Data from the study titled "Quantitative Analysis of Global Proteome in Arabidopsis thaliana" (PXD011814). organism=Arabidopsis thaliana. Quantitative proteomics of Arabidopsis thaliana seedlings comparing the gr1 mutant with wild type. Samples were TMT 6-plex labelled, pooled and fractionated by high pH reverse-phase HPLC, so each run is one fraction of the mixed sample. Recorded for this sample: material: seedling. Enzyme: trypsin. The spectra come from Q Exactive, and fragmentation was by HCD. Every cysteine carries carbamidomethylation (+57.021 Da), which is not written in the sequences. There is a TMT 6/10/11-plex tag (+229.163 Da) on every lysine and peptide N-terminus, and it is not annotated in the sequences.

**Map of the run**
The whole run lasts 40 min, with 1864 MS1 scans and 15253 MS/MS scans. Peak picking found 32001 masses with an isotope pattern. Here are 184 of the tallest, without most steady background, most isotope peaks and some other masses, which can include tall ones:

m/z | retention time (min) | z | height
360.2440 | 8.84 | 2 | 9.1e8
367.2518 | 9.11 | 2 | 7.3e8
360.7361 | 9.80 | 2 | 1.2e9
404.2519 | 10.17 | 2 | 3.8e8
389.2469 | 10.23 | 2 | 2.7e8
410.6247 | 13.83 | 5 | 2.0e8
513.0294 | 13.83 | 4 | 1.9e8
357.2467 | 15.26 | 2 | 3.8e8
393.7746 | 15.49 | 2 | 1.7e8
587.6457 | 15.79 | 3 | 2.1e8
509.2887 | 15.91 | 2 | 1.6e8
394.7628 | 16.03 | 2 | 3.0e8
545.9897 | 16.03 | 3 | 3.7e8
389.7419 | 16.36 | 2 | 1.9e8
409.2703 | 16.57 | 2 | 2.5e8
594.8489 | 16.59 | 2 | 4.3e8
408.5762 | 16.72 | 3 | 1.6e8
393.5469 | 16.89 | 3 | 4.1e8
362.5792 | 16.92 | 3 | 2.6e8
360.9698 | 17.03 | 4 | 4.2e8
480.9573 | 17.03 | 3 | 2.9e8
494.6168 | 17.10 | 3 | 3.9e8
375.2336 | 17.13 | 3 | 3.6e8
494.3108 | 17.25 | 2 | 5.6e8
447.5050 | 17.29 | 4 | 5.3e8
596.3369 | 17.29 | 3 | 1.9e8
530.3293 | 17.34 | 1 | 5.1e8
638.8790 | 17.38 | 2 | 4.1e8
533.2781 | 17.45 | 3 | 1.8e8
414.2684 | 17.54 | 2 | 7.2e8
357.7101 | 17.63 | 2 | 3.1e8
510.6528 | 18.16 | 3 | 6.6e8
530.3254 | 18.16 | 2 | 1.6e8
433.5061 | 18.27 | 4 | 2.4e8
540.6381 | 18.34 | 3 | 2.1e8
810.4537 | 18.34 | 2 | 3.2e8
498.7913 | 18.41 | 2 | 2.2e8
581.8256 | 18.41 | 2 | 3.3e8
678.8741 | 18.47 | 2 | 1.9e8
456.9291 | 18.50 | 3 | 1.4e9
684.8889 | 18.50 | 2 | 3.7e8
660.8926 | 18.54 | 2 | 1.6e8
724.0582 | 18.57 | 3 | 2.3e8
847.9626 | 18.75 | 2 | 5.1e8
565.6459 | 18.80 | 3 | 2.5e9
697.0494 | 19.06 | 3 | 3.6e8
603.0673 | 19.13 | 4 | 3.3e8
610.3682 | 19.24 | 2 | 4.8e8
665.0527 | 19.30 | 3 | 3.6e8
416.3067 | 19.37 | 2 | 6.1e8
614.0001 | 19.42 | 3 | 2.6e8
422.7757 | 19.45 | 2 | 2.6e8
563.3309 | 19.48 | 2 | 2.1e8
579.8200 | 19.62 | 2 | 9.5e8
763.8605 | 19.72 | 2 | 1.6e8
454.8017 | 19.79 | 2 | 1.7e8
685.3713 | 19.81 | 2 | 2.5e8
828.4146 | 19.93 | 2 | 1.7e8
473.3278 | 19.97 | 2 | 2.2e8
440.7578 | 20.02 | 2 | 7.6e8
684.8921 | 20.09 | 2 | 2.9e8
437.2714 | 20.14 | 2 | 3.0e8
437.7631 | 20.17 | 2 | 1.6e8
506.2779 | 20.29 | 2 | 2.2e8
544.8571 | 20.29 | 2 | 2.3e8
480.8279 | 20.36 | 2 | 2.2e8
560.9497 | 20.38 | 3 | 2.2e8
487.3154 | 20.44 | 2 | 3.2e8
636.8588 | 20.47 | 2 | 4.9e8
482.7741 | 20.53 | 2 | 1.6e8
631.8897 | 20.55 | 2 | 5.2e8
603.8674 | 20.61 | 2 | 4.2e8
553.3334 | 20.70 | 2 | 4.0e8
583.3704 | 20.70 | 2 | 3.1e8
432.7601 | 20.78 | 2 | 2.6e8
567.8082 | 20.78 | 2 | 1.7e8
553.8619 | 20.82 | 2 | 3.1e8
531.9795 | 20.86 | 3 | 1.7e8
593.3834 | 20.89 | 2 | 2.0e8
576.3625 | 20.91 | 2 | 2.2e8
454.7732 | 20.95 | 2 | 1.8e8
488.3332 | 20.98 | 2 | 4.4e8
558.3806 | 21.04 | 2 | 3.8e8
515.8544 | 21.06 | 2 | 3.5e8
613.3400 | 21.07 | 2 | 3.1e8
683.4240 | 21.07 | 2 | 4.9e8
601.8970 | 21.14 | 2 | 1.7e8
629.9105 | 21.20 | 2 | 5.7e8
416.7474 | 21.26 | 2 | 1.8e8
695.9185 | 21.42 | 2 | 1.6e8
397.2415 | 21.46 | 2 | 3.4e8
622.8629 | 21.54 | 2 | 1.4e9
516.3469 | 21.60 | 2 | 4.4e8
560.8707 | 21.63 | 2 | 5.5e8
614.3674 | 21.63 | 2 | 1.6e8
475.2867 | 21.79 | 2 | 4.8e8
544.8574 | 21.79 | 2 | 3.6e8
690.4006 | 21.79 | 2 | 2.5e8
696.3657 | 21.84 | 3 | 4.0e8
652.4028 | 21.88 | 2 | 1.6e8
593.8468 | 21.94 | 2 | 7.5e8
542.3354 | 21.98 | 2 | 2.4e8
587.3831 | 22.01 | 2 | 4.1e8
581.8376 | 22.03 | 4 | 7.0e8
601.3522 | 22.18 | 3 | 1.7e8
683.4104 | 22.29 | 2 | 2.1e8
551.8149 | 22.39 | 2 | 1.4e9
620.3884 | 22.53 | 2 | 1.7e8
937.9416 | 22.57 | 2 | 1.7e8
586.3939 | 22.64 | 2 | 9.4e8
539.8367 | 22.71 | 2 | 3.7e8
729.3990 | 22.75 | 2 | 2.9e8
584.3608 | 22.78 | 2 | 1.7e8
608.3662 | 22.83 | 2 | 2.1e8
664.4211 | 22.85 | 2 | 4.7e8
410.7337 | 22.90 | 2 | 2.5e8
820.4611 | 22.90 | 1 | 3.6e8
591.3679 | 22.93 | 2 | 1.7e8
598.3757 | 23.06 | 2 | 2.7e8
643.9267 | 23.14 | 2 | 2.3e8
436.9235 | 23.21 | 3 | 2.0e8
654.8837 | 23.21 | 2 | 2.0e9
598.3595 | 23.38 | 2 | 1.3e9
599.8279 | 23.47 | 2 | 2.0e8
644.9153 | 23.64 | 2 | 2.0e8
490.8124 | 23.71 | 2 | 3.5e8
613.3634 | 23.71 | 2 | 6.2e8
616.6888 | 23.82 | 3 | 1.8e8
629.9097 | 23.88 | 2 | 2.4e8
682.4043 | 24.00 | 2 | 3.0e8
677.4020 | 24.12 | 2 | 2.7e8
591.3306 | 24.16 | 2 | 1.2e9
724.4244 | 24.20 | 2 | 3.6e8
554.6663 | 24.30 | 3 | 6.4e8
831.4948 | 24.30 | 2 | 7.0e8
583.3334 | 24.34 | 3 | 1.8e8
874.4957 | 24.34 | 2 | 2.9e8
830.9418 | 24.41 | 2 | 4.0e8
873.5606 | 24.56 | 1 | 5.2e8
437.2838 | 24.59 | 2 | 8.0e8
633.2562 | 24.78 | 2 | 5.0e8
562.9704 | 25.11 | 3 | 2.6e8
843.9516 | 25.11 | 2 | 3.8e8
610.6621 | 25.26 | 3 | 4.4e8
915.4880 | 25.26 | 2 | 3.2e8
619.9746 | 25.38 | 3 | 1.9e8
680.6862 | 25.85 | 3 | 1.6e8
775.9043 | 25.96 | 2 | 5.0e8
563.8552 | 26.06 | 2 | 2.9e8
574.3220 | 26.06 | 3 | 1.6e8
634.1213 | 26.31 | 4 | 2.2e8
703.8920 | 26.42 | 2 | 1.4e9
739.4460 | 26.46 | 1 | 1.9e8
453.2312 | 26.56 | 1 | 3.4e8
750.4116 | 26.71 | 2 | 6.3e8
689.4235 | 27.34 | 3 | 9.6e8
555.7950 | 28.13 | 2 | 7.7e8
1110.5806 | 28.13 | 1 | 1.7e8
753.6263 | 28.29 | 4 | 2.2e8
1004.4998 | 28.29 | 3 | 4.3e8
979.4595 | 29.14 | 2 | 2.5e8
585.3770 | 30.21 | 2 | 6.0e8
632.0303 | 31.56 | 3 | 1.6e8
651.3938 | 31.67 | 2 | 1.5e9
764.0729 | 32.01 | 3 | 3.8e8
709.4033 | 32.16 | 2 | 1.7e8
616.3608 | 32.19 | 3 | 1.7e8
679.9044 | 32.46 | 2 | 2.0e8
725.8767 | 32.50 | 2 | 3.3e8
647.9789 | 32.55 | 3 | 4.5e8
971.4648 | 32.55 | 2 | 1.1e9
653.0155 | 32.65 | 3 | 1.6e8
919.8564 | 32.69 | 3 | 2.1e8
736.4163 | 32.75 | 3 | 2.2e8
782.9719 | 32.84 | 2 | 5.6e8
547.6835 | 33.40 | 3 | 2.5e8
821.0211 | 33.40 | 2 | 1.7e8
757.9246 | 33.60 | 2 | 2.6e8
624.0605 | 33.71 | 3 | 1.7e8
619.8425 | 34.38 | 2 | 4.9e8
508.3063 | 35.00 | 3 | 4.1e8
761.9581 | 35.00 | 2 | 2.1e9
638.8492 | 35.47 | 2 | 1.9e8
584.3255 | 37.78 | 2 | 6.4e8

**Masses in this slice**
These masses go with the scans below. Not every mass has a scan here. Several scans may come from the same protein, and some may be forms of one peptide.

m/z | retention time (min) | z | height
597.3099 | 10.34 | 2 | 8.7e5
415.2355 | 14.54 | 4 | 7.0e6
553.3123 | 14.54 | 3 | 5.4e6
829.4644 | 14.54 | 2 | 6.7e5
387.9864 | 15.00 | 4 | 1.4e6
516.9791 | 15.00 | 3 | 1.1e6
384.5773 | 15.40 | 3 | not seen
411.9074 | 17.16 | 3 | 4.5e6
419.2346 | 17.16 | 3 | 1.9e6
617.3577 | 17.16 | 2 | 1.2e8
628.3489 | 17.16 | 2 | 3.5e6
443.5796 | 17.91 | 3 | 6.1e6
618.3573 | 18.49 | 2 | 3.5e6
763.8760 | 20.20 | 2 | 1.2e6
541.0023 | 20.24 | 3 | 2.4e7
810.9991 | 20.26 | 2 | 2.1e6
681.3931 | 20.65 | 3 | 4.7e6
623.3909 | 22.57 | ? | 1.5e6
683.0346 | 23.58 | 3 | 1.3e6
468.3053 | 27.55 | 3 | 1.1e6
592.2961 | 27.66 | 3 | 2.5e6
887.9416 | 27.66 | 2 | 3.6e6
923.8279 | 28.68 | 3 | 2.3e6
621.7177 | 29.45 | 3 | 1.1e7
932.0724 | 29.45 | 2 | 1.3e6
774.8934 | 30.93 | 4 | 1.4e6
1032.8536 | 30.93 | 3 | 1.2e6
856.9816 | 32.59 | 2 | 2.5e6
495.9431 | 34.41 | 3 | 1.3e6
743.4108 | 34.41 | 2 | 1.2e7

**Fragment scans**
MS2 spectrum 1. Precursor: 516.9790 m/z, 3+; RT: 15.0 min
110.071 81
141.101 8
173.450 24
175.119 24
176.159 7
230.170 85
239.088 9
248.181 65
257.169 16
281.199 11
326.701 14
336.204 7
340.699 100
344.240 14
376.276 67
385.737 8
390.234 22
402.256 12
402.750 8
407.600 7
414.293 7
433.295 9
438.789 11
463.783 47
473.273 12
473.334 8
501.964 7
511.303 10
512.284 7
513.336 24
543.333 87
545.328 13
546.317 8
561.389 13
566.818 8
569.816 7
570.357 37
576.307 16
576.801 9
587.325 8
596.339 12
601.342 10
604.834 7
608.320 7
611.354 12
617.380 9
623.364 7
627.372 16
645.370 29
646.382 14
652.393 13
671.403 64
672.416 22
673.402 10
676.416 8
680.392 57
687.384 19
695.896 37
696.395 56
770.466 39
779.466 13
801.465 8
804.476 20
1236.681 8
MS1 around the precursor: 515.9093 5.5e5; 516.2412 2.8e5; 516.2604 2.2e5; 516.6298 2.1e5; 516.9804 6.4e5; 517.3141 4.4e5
Top hit: IAEHVVTGHK (almost certain)
From: SNF1-related protein kinase catalytic subunit alpha KIN11 (KIN11, P92958)
Peak identities:
mz,ion
110.071,imm. H
230.170,intact tag
257.169,y2++
336.204,y4++
340.699,b4++
376.276,y1
385.737,y5++
390.234,b5++
414.293,b2
511.303,precursor-NH3+++
513.336,y2
543.333,b3
570.357,y3
587.325,b9++
652.393,a4
671.403,y4
680.392,b4
770.466,y5
779.466,b5

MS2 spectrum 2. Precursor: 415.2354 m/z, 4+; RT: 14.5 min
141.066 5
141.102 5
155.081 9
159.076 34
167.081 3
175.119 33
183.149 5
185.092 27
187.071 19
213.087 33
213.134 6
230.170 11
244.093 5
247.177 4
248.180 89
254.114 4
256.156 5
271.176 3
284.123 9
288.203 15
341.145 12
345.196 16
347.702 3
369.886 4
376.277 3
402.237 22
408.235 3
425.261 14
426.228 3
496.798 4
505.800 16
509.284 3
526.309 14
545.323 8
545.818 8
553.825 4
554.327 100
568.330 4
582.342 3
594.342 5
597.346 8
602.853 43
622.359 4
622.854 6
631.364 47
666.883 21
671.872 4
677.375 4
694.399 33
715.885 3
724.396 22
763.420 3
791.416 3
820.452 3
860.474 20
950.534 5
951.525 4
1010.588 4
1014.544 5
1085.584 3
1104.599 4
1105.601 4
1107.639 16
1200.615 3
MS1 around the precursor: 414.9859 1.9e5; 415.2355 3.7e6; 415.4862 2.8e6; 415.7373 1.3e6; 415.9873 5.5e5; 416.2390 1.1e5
Top hit: LPDAGPPSPATHLR (highly likely)
From: L-ascorbate peroxidase S, chloroplastic/mitochondrial (APXS, Q42592)
Peak identities:
mz,ion
175.119,y1
213.134,y3++
230.170,intact tag
244.093,internal DAG
271.176,y2-NH3
284.123,internal PDA
288.203,y2
341.145,internal PDAG
347.702,y6++
408.235,y3-NH3
425.261,y3
509.284,y4-NH3
526.309,y4
597.346,y5
677.375,y6-NH3
694.399,y6
763.420,y7-H2O
860.474,y8-H2O
1014.544,y10-H2O
1085.584,y11-H2O
1200.615,y12-H2O

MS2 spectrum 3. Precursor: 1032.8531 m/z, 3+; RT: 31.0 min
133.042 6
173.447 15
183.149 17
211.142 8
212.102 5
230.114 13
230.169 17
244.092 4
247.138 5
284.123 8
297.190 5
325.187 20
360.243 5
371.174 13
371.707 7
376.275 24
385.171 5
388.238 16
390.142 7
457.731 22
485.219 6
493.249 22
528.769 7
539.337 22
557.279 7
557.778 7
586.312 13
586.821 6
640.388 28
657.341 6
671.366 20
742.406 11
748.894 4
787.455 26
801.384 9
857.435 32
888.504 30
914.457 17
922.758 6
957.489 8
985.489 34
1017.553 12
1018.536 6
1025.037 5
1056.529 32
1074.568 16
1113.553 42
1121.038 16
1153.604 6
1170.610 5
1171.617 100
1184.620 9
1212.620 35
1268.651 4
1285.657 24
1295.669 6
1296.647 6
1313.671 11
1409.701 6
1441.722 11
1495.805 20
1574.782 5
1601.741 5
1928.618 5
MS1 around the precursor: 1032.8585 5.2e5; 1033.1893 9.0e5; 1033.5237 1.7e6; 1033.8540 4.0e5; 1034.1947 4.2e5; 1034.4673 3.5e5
Top hit: GTPWADGAAGVTQCPINPGETFTYK (almost certain)
From: L-ascorbate oxidase (AAO, Q8LPL3)
Peak identities:
mz,ion
133.042,imm. C(cam)
183.149,internal PI-CO
211.142,internal PI
212.102,internal NP
230.114,internal TQ
230.169,intact tag
244.092,internal ADG
284.123,internal PGE
325.187,internal PIN
360.243,a2
371.174,internal CPI
376.275,y1
385.171,internal PGET
388.238,b2
390.142,internal TQC
485.219,internal CPIN
539.337,y2
586.312,y8++
640.388,y3
671.366,b4
742.406,b5
787.455,y4
857.435,b6
888.504,y5
914.457,b7
985.489,b8
1017.553,y6
1056.529,b9
1074.568,y7
1113.553,b10
1153.604,y8-H2O
1171.617,y8
1184.620,a11
1212.620,b11
1268.651,y9-NH3
1285.657,y9
1295.669,b12-H2O
1313.671,b12
1441.722,b13
1495.805,y11
1601.741,b14

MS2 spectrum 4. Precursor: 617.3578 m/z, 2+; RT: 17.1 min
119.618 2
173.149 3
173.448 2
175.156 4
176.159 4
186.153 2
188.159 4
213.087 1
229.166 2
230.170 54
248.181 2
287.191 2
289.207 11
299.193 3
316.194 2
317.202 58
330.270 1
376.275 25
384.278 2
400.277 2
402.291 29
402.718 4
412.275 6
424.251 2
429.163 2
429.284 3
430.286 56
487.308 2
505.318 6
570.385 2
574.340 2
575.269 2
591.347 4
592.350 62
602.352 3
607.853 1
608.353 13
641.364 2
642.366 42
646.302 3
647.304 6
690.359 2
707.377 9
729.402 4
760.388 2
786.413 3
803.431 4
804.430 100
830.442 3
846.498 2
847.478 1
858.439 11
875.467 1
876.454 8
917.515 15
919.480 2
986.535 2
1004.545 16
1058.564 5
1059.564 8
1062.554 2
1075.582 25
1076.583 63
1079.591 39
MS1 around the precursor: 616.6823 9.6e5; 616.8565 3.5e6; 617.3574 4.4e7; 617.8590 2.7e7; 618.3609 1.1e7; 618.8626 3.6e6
Top hit: SLPDSEK (almost certain)
From: Glutathione S-transferase U20 (GSTU20, Q8L7C9) (or a close relative)
Peak identities:
mz,ion
213.087,internal PD
230.170,intact tag
289.207,a1
317.202,b1
376.275,y1
402.291,a2
402.718,y5++
412.275,b2-H2O
429.163,internal PDSE
430.286,b2
487.308,y2-H2O
505.318,y2
574.340,y3-H2O
592.350,y3
608.353,precursor-H2O++
642.366,b4
707.377,y4
729.402,b5
786.413,y5-H2O
804.430,y5
830.442,a6
858.439,b6
917.515,y6

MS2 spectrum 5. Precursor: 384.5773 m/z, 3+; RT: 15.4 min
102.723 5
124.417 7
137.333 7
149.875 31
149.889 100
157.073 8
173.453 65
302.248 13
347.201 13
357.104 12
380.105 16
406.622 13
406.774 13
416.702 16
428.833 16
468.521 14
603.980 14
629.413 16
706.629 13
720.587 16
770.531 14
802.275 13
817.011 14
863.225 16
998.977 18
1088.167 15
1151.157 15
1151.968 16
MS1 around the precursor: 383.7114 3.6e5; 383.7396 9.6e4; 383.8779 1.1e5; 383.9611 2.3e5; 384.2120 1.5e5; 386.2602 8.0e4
Top hit: not identified

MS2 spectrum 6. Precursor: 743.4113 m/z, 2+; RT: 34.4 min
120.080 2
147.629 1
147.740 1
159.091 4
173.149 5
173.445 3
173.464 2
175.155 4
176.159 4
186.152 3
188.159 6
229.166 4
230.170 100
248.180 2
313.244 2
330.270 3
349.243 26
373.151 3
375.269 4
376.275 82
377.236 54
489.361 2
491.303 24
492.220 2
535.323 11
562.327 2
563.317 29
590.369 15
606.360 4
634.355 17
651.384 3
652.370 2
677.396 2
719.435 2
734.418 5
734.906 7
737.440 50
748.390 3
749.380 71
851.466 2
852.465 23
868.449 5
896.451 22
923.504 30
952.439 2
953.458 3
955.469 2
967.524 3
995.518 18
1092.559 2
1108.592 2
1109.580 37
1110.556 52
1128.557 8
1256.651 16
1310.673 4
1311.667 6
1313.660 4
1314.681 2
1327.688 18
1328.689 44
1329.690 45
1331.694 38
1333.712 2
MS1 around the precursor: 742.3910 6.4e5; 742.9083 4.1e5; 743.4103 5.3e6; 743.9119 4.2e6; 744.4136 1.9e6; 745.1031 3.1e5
Top hit: FWADFVDK (almost certain)
From: Glutathione S-transferase U20 (GSTU20, Q8L7C9)
Peak identities:
mz,ion
120.080,imm. F
159.091,imm. W
230.170,intact tag
349.243,a1
373.151,internal WAD
376.275,y1
377.236,b1
491.303,y2
535.323,a2
563.317,b2
590.369,y3
606.360,a3
634.355,b3
719.435,y4-H2O
737.440,y4
749.380,b4
852.465,y5
868.449,a5
896.451,b5
923.504,y6
967.524,a6
995.518,b6
1092.559,y7-NH3
1109.580,y7

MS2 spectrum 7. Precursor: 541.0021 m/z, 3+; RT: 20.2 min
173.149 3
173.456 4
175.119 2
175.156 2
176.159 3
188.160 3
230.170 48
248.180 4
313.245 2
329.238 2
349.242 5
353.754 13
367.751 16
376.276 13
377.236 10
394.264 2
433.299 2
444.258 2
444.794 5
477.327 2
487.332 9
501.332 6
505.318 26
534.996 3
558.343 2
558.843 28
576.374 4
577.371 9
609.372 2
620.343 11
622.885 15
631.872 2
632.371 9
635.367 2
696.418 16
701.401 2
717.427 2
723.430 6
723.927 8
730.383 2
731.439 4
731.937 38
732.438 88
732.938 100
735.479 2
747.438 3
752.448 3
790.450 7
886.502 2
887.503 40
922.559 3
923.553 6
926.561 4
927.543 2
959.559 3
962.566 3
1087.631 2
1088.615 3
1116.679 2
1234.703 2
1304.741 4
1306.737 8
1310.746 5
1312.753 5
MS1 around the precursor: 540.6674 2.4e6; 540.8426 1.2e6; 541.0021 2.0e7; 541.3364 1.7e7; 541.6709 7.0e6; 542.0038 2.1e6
Top hit: FKPGIDEK (almost certain)
From: L-ascorbate oxidase (AAO, Q8LPL3)
Peak identities:
mz,ion
230.170,intact tag
349.242,a1
367.751,b2++
376.276,y1
377.236,b1
444.258,y6++
444.794,b4++
501.332,b5++
505.318,y2
534.996,precursor-H2O+++
558.843,b6++
620.343,y3
622.885,y7++
790.450,y5
887.503,y6
1116.679,b6

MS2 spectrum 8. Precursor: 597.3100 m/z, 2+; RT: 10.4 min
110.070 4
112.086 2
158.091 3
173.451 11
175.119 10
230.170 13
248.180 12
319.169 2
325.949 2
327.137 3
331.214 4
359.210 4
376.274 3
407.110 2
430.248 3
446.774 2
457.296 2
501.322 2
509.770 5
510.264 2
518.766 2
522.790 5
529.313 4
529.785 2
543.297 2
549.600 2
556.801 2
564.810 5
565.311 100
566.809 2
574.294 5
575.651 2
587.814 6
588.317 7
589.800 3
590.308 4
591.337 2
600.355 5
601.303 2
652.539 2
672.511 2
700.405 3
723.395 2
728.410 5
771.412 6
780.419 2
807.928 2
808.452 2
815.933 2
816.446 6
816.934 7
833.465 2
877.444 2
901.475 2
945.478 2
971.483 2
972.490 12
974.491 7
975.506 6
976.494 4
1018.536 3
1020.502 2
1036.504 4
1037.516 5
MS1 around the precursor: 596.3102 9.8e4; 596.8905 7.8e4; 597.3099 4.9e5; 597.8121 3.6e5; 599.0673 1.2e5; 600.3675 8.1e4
Top hit: EAVAQM[+15.9949]SGR (highly likely)
From: Galacturonokinase (GALAK, Q8VYG2)
Peak identities:
mz,ion
112.086,imm. R-NH3
158.091,y1-NH3
175.119,y1
230.170,intact tag
319.169,y3
331.214,a1
359.210,b1
430.248,b2
501.322,a3
529.313,b3
565.311,precursor-CH4SO++
588.317,precursor-H2O++
600.355,b4
601.303,y6-CH4SO
728.410,b5
771.412,y8-CH4SO

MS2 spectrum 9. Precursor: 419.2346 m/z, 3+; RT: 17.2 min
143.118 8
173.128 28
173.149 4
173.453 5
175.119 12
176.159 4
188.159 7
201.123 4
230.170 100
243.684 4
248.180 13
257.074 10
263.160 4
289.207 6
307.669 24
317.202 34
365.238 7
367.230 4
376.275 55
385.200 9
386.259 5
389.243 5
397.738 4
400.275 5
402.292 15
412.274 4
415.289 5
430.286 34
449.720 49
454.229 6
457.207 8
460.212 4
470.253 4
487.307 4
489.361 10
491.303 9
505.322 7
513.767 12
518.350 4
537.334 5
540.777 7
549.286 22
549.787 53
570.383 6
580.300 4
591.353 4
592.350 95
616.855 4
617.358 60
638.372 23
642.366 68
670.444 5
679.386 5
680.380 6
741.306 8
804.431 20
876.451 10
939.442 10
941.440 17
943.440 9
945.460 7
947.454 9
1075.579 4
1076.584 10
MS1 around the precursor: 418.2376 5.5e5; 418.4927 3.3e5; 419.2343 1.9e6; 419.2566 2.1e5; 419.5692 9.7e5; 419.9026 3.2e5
Relative to scan 4, the neutral mass is about 21.98 Da heavier. Recurring here: scan 4's b1, b2, b4 and y1.
Top hit: SLPDSEK with a sodium ion in place of a proton (+21.982 Da); the site is not settled (highly likely)
From: Glutathione S-transferase U20 (GSTU20, Q8L7C9) (or a close relative)
Peak identities:
mz,ion
230.170,intact tag
289.207,a1
307.669,y3++
317.202,b1
376.275,y1
402.292,a2
412.274,b2-H2O
430.286,b2
470.253,y6++
642.366,b4

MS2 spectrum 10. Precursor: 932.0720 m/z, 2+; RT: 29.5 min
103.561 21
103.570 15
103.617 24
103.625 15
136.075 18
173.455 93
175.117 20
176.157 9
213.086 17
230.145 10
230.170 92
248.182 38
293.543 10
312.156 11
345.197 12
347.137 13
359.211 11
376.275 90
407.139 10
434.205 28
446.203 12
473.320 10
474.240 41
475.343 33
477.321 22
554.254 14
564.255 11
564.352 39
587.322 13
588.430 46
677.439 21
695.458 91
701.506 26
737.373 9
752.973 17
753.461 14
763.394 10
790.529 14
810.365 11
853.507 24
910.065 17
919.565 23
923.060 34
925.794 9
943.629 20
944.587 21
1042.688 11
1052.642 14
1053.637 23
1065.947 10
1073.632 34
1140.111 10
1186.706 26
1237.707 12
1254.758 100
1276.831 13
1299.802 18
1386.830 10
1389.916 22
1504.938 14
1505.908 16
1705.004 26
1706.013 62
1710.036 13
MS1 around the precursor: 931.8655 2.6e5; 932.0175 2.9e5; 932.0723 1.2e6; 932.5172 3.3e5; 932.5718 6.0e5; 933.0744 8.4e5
Top hit: EDIKELLSTK (almost certain)
From: L-ascorbate peroxidase S, chloroplastic/mitochondrial (APXS, Q42592)
Peak identities:
mz,ion
230.170,intact tag
359.211,b1
376.275,y1
474.240,b2
477.321,y2
564.352,y3
587.322,b3
677.439,y4
695.458,y8++
752.973,y9++
790.529,y5
919.565,y6
923.060,precursor-H2O++
944.587,b4
1073.632,b5
1186.706,b6
1276.831,y7
1299.802,b7
1386.830,b8
1389.916,y8
1504.938,y9

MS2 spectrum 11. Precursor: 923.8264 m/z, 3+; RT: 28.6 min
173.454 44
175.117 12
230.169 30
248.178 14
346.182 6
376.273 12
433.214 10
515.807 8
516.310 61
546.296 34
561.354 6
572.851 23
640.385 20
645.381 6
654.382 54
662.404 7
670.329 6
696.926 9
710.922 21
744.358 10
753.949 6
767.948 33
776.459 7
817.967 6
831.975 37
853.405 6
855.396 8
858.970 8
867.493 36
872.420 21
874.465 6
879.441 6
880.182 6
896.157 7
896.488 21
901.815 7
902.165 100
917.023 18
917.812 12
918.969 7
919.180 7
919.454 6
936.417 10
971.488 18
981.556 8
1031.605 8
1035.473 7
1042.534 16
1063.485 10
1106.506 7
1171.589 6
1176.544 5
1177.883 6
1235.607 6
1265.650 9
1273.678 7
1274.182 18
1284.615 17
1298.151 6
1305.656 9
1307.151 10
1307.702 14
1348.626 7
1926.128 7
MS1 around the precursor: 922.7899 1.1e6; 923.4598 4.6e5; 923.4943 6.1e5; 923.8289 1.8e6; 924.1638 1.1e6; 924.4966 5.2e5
Top hit: SELKDLYINQAVQM[+15.9949]DISGNR with an M+1 precursor (almost certain)
From: Small ribosomal subunit protein eS7y (RPS7B, Q9M885)
Peak identities:
mz,ion
175.117,y1
230.169,intact tag
346.182,y3
433.214,y4
516.310,b5++
546.296,y5
572.851,b6++
645.381,b7-H2O++
654.382,b7++
710.922,b8++
744.358,y7-CH4SO
767.948,b9++
831.975,b10++
858.970,b11-NH3++
867.493,b11++
872.420,y8-CH4SO
917.023,b12++
917.812,precursor-NH3+++
936.417,y8
971.488,y9-CH4SO
1031.605,b5
1035.473,y9
1106.506,y10
1348.626,y12

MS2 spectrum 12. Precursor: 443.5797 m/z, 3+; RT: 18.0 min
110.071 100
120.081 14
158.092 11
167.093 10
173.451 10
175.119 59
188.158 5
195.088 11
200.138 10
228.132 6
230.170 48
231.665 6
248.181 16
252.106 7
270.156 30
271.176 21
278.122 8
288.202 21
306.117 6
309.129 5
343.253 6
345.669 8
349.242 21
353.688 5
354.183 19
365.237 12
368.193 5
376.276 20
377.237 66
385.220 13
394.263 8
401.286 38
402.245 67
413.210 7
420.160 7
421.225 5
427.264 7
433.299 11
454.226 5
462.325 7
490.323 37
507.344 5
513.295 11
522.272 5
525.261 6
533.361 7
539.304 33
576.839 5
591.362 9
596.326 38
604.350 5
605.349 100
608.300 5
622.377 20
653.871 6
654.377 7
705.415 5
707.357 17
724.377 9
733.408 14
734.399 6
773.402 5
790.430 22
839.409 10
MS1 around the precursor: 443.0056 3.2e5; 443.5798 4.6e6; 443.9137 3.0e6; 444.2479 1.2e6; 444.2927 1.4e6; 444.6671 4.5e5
Top hit: FIDQGHNLR (almost certain)
From: Signal peptidase complex subunit 3B (At5g27430, Q53YF3)
Peak identities:
mz,ion
110.071,imm. H
120.081,imm. F
158.092,y1-NH3
167.093,internal GH-CO
175.119,y1
195.088,internal GH
200.138,internal NL-CO
228.132,internal NL
230.170,intact tag
270.156,y4++
271.176,y2-NH3
288.202,y2
309.129,internal GHN
349.242,a1
354.183,y6-NH3++
377.237,b1
385.220,y3-NH3
402.245,y3
462.325,a2
490.323,b2
522.272,y4-NH3
539.304,y4
596.326,y5
605.349,b3
705.415,a4
707.357,y6-NH3
724.377,y6
733.408,b4
773.402,b5-NH3
790.430,b5
839.409,y7

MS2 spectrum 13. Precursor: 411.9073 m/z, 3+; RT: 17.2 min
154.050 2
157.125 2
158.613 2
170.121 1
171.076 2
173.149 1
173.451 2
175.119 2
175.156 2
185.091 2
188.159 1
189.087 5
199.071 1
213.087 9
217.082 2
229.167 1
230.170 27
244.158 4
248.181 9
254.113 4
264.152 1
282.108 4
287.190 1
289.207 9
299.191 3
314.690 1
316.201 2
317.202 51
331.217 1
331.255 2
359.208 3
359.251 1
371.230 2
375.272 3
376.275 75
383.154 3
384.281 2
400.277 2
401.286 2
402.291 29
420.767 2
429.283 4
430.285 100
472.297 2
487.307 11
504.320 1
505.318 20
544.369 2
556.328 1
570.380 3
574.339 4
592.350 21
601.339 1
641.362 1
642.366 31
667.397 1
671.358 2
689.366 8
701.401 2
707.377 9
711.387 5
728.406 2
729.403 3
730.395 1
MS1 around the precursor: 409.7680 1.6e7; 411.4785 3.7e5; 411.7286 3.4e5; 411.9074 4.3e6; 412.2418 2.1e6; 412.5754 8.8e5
The same neutral mass as scan 4, in a different charge state and at about the same time. The peaks in common include that scan's b1, b2, b4, b5, y1, y2, y3 and y4.
Top hit: SLPDSEK (almost certain)
From: Glutathione S-transferase U20 (GSTU20, Q8L7C9) (or a close relative)
Peak identities:
mz,ion
185.091,internal PD-CO
189.087,internal SE-CO
199.071,internal SE-H2O
213.087,internal PD
217.082,internal SE
230.170,intact tag
244.158,y2-H2O++
289.207,a1
317.202,b1
359.251,y1-NH3
376.275,y1
402.291,a2
430.285,b2
487.307,y2-H2O
505.318,y2
574.339,y3-H2O
592.350,y3
642.366,b4
689.366,y4-H2O
701.401,a5
707.377,y4
711.387,b5-H2O
729.403,b5

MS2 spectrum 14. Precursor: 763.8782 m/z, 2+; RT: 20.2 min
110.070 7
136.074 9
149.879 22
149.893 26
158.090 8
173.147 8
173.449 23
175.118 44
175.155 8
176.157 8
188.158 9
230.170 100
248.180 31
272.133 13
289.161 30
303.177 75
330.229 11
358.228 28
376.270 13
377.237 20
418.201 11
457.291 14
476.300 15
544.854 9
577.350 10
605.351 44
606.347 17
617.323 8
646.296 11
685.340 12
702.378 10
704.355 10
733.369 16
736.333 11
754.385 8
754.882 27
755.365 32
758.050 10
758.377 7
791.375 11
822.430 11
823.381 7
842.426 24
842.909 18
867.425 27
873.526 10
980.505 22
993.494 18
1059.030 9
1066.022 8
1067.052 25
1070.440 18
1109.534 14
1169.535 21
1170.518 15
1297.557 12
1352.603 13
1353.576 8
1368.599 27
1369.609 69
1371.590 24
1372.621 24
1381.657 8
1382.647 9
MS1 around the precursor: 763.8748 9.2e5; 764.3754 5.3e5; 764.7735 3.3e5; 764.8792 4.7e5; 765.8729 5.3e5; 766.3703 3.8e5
Top hit: QVCSYIEENR (almost certain)
From: Pentatricopeptide repeat-containing protein At2g29760, chloroplastic (PCMP-H33, O82380)
Peak identities:
mz,ion
136.074,imm. Y
158.090,y1-NH3
175.118,y1
230.170,intact tag
272.133,y2-NH3
289.161,y2
330.229,a1
358.228,b1
418.201,y3
457.291,b2
617.323,b3
704.355,b4
754.882,precursor-H2O++
755.365,precursor-NH3++
823.381,y6
867.425,b5
980.505,b6
1070.440,y8
1109.534,b7
1169.535,y9
1352.603,b9

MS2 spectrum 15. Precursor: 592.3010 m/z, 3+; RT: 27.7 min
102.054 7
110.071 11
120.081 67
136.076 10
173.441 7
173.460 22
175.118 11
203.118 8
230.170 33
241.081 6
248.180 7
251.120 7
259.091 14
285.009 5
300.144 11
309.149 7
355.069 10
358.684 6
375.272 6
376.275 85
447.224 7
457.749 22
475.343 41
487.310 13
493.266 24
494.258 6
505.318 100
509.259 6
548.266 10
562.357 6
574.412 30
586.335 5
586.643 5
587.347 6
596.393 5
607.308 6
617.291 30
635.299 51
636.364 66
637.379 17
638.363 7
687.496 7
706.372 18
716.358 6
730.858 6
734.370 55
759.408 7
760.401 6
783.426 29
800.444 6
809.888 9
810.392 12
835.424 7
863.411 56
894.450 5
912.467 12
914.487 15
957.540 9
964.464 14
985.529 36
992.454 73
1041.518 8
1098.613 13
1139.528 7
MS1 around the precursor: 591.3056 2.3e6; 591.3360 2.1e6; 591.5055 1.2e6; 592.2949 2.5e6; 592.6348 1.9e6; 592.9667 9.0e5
Top hit: GCTSVEEFMEK (highly likely)
From: Bifunctional aspartokinase/homoserine dehydrogenase 2, chloroplastic (AKHSDH2, O81852)
Peak identities:
mz,ion
102.054,imm. E
120.081,imm. F
230.170,intact tag
241.081,internal EE-H2O
259.091,internal EE
376.275,y1
447.224,b2
487.310,y2-H2O
505.318,y2
548.266,b3
607.308,a4
617.291,b4-H2O
635.299,b4
636.364,y3
706.372,a5
716.358,b5-H2O
734.370,b5
783.426,y4
863.411,b6
894.450,y5-H2O
912.467,y5
964.464,a7
992.454,b7
1041.518,y6
1139.528,b8

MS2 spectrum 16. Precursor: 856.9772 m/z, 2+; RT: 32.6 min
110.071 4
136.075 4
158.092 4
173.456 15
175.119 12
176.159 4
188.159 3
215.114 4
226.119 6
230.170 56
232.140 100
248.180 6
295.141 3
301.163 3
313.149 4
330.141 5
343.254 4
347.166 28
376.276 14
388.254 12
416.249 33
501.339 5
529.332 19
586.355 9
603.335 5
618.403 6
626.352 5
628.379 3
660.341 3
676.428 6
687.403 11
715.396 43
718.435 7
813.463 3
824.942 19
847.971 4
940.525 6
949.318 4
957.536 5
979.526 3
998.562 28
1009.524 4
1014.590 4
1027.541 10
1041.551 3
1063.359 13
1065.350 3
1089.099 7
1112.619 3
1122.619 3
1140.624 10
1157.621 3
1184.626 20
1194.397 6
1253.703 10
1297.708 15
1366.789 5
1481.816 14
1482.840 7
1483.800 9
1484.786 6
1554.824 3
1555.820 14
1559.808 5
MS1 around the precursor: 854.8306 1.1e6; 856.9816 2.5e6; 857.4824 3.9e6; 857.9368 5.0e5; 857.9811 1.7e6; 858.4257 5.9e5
Top hit: WIGEPQSLLIN[+0.9840]GR (almost certain)
From: L-ascorbate oxidase (AAO, Q8LPL3)
Peak identities:
mz,ion
158.092,y1-NH3
175.119,y1
215.114,y2-NH3
226.119,internal PQ
230.170,intact tag
232.140,y2
295.141,internal PQS-H2O
313.149,internal PQS
330.141,y3-NH3
347.166,y3
388.254,a1
416.249,b1
501.339,a2
529.332,b2
586.355,b3
687.403,a4
715.396,b4
847.971,precursor-H2O++
998.562,y9
1009.524,b7-H2O
1027.541,b7
1122.619,b8-H2O
1140.624,b8
1184.626,y11
1253.703,b9
1297.708,y12
1366.789,b10
1481.816,b11

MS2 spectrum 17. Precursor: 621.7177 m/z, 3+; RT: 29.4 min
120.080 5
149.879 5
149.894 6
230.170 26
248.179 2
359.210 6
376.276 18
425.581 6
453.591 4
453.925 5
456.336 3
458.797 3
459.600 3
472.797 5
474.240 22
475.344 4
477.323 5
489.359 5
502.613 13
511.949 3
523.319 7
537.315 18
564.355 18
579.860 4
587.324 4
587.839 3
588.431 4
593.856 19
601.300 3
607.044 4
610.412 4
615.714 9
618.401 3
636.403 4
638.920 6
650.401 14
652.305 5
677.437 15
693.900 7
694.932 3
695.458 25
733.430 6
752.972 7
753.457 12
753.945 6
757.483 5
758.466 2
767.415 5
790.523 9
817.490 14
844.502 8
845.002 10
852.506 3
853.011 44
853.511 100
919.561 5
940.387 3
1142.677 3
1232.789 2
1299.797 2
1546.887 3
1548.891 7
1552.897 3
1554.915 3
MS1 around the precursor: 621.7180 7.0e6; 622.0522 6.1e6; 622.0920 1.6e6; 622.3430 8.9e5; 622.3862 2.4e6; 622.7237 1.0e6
Same neutral mass as scan 10, at another charge and at about the same time. Shared peaks include scan 10's y1, y2, y3, y4, y5, y6, y8++ and y9++.
Top hit: EDIKELLSTK (almost certain)
From: L-ascorbate peroxidase S, chloroplastic/mitochondrial (APXS, Q42592)
Peak identities:
mz,ion
230.170,intact tag
359.210,b1
376.276,y1
472.797,b4++
474.240,b2
477.323,y2
537.315,b5++
564.355,y3
587.324,b3
593.856,b6++
615.714,precursor-H2O+++
638.920,y7++
650.401,b7++
677.437,y4
695.458,y8++
752.972,y9++
790.523,y5
919.561,y6
1299.797,b7

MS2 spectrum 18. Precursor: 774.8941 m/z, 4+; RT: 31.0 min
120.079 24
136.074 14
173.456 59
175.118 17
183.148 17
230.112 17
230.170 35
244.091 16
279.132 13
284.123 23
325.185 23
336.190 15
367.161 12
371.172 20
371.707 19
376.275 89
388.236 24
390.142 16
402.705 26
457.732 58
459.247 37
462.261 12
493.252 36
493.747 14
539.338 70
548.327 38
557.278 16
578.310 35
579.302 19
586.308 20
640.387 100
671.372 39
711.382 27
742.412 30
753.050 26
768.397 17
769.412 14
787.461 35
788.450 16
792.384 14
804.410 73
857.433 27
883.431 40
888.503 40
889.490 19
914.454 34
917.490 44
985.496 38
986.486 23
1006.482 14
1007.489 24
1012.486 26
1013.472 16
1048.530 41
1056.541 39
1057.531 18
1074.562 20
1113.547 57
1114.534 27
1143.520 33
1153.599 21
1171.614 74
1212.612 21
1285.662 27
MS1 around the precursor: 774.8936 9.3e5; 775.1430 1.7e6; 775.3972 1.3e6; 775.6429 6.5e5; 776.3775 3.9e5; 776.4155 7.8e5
Same neutral mass as scan 3, in a different charge state and at about the same time. The peaks in common include scan 3's y2, y3, y4, y5, y7, y8, y8++ and y9.
Top hit: GTPWADGAAGVTQCPINPGETFTYK (almost certain)
From: L-ascorbate oxidase (AAO, Q8LPL3)
Peak identities:
mz,ion
120.079,imm. F
136.074,imm. Y
230.112,internal TQ
230.170,intact tag
244.091,internal ADG
284.123,internal PGE
325.185,internal PIN
371.172,internal CPI
376.275,y1
388.236,b2
390.142,internal TQC
539.338,y2
586.308,y8++
640.387,y3
671.372,b4
742.412,b5
787.461,y4
857.433,b6
883.431,y13-H2O++
888.503,y5
914.454,b7
985.496,b8
1012.486,y16-NH3++
1056.541,b9
1057.531,y7-NH3
1074.562,y7
1113.547,b10
1153.599,y8-H2O
1171.614,y8
1212.612,b11
1285.662,y9

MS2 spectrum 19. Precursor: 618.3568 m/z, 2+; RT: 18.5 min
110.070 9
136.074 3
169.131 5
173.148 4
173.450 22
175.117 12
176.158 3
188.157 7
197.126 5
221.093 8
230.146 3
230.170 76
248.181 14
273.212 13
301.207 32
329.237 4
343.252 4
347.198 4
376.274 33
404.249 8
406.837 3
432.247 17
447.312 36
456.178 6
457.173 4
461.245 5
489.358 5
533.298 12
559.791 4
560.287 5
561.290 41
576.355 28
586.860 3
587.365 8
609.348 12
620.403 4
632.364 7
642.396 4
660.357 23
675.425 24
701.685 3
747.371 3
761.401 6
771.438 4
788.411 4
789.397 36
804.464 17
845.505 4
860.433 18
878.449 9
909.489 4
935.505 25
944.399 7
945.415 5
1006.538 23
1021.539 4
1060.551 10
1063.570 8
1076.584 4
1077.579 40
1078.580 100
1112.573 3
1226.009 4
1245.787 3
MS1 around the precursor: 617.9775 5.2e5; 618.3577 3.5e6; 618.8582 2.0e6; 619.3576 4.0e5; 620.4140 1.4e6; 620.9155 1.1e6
Top hit: AMEVEAK (almost certain)
From: Microtubule-associated protein 70-1 (MAP70.1, Q9C9X0) (or a close relative)
Peak identities:
mz,ion
230.170,intact tag
273.212,a1
301.207,b1
376.274,y1
404.249,a2
432.247,b2
447.312,y2
533.298,a3
561.290,b3
576.355,y3
609.348,precursor-H2O++
632.364,a4
660.357,b4
675.425,y4
761.401,a5
789.397,b5
804.464,y5
860.433,b6
935.505,y6

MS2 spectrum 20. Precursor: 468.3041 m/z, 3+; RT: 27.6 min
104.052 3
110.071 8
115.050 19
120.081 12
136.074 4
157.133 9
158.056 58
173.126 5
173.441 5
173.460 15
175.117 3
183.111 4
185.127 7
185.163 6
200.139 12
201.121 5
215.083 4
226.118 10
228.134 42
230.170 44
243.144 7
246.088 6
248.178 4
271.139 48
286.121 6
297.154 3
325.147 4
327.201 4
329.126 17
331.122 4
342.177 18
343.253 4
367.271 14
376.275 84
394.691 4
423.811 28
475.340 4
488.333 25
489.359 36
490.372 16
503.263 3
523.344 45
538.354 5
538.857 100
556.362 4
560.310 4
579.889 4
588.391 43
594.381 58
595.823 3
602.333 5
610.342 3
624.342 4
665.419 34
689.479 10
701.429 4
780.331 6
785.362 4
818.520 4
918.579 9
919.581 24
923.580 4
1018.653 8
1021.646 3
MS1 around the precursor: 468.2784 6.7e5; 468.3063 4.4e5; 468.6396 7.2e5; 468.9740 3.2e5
Top hit: none found

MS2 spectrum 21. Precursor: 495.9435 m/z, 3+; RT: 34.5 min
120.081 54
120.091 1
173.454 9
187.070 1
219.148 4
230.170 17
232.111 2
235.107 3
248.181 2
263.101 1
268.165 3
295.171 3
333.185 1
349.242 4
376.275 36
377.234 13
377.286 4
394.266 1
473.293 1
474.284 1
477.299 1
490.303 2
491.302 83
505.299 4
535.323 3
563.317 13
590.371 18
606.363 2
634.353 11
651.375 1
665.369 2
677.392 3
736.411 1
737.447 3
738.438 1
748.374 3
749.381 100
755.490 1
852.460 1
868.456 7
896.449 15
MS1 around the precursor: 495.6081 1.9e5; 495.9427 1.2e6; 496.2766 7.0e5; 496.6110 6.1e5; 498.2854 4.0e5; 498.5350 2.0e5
Same neutral mass as scan 6, in a different charge state and at about the same time. The peaks in common include that scan's b2, b3, b4, b5, y1, y2, y3 and y5.
Top hit: FWADFVDK (almost certain)
From: Glutathione S-transferase U20 (GSTU20, Q8L7C9)
Peak identities:
mz,ion
120.081,imm. F
187.070,internal AD
230.170,intact tag
235.107,internal DF-CO
263.101,internal DF
349.242,a1
376.275,y1
377.234,b1
473.293,y2-H2O
491.302,y2
535.323,a2
563.317,b2
590.371,y3
606.363,a3
634.353,b3
749.381,b4
852.460,y5
868.456,a5
896.449,b5

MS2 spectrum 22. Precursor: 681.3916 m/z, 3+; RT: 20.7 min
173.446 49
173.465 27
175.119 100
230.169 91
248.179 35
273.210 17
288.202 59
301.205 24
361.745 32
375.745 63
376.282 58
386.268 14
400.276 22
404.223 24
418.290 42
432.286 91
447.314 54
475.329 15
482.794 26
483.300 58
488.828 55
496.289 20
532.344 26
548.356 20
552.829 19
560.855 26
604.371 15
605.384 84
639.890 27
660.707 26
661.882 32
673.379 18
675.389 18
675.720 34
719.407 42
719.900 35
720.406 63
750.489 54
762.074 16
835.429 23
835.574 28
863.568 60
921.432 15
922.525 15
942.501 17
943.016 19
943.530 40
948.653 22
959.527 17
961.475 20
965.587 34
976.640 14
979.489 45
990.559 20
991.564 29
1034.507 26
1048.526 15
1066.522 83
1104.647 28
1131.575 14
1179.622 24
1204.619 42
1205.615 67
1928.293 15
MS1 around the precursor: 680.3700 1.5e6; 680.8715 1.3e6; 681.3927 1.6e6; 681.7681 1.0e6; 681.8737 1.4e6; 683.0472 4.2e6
Top hit: RGPPLIISGSDDGTAK (almost certain)
From: At2g43770 (At2g43770, O22826)
Peak identities:
mz,ion
230.169,intact tag
375.745,b5++
376.282,y1
386.268,b1
432.286,b6++
447.314,y2
488.828,b7++
532.344,b8++
548.356,y3
560.855,b9++
604.371,b10++
605.384,y4
661.882,b11++
675.389,precursor-H2O+++
675.720,precursor-NH3+++
719.407,b12++
720.406,y5
750.489,b5
835.429,y6
835.574,a6
863.568,b6
948.653,a7
961.475,y8-H2O
976.640,b7
979.489,y8
1048.526,y9-H2O
1066.522,y9
1179.622,y10

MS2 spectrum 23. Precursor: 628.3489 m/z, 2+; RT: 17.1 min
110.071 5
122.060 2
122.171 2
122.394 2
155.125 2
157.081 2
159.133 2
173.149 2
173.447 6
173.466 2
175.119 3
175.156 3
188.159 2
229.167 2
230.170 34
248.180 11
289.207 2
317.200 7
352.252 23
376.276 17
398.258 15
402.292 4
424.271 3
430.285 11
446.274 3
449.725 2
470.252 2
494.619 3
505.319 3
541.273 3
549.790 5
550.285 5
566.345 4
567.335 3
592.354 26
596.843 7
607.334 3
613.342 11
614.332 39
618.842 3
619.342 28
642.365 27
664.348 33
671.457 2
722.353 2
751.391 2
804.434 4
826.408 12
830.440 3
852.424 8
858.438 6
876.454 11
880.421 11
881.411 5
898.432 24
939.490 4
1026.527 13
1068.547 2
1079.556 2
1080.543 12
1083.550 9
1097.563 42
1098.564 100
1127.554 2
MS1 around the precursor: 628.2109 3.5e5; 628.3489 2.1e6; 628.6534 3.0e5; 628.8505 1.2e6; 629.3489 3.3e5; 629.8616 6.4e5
Same neutral mass as scan 9, in a different charge state and at about the same time. A modification may sit on another residue here, which would move the fragments between the two sites. The peaks in common include that scan's b1, b2, y1 and y6++.
Top hit: SLPDSEK plus a sodium ion in place of a proton (+21.982 Da), site not determined (highly likely)
From: Glutathione S-transferase U20 (GSTU20, Q8L7C9) (or a close relative)
Peak identities:
mz,ion
230.170,intact tag
289.207,a1
317.200,b1
376.276,y1
402.292,a2
430.285,b2
470.252,y6++
505.319,y2
592.354,y3
619.342,precursor-H2O++
664.348,b4
751.391,b5
826.408,y5
852.424,a6
880.421,b6
939.490,y6

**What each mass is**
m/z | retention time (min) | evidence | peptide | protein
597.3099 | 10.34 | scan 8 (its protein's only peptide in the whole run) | EAVAQM[+15.9949]SGR | GALAK (rests on one peptide)
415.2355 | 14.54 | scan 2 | LPDAGPPSPATHLR | APXS
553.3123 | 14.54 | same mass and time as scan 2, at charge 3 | LPDAGPPSPATHLR | APXS
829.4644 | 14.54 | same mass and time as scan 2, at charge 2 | LPDAGPPSPATHLR | APXS
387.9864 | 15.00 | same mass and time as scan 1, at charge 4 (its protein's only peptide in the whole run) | IAEHVVTGHK | KIN11 (rests on one peptide)
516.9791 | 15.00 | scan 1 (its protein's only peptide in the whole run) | IAEHVVTGHK | KIN11 (rests on one peptide)
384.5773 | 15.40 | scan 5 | unknown | -
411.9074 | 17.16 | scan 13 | SLPDSEK | GSTU20 (or a close relative)
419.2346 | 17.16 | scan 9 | SLPDSEK plus a sodium ion in place of a proton (+21.982 Da), site not determined | GSTU20 (or a close relative)
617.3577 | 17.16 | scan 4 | SLPDSEK | GSTU20 (or a close relative)
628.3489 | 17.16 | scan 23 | SLPDSEK with a sodium ion in place of a proton (+21.982 Da); the site is not settled | GSTU20 (or a close relative)
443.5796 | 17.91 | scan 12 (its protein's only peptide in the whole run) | FIDQGHNLR | At5g27430 (rests on one peptide)
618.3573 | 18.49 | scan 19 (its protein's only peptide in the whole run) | AMEVEAK | MAP70.1 (or a close relative) (rests on one peptide)
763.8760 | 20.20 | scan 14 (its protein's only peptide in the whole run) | QVCSYIEENR | PCMP-H33 (rests on one peptide)
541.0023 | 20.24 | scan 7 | FKPGIDEK | AAO
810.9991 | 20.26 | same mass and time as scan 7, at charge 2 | FKPGIDEK | AAO
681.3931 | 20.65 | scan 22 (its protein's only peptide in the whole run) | RGPPLIISGSDDGTAK | At2g43770 (O22826) (rests on one peptide)
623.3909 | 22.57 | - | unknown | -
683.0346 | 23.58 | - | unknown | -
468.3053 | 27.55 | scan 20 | unknown | -
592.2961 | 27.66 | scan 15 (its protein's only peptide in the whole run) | GCTSVEEFMEK | AKHSDH2 (rests on one peptide)
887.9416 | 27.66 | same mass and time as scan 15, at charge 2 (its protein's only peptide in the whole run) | GCTSVEEFMEK | AKHSDH2 (rests on one peptide)
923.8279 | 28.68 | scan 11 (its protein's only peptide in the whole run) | SELKDLYINQAVQM[+15.9949]DISGNR with an M+1 precursor | RPS7B (rests on one peptide)
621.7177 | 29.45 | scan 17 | EDIKELLSTK | APXS
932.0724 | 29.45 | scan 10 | EDIKELLSTK | APXS
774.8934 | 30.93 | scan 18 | GTPWADGAAGVTQCPINPGETFTYK | AAO
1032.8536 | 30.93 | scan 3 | GTPWADGAAGVTQCPINPGETFTYK | AAO
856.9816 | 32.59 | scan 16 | WIGEPQSLLIN[+0.9840]GR | AAO
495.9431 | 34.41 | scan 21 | FWADFVDK | GSTU20
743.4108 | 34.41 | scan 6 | FWADFVDK | GSTU20

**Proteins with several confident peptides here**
- Scans 2, 10 and 17: 2 peptides of L-ascorbate peroxidase S, chloroplastic/mitochondrial (APXS, Q42592). These scans cover residues 112-121 and 229-242 of its 372 residues.
- Scans 3, 7, 16 and 18: 3 peptides of L-ascorbate oxidase (AAO, Q8LPL3). These scans cover residues 88-112, 180-192 and 483-490 of its 573 residues.
- Scans 4, 6, 9, 13, 21 and 23: 2 peptides of Glutathione S-transferase U20 (GSTU20, Q8L7C9). These scans cover residues 97-104 and 198-204 of its 217 residues. 1 of the peptides could also come from a close relative.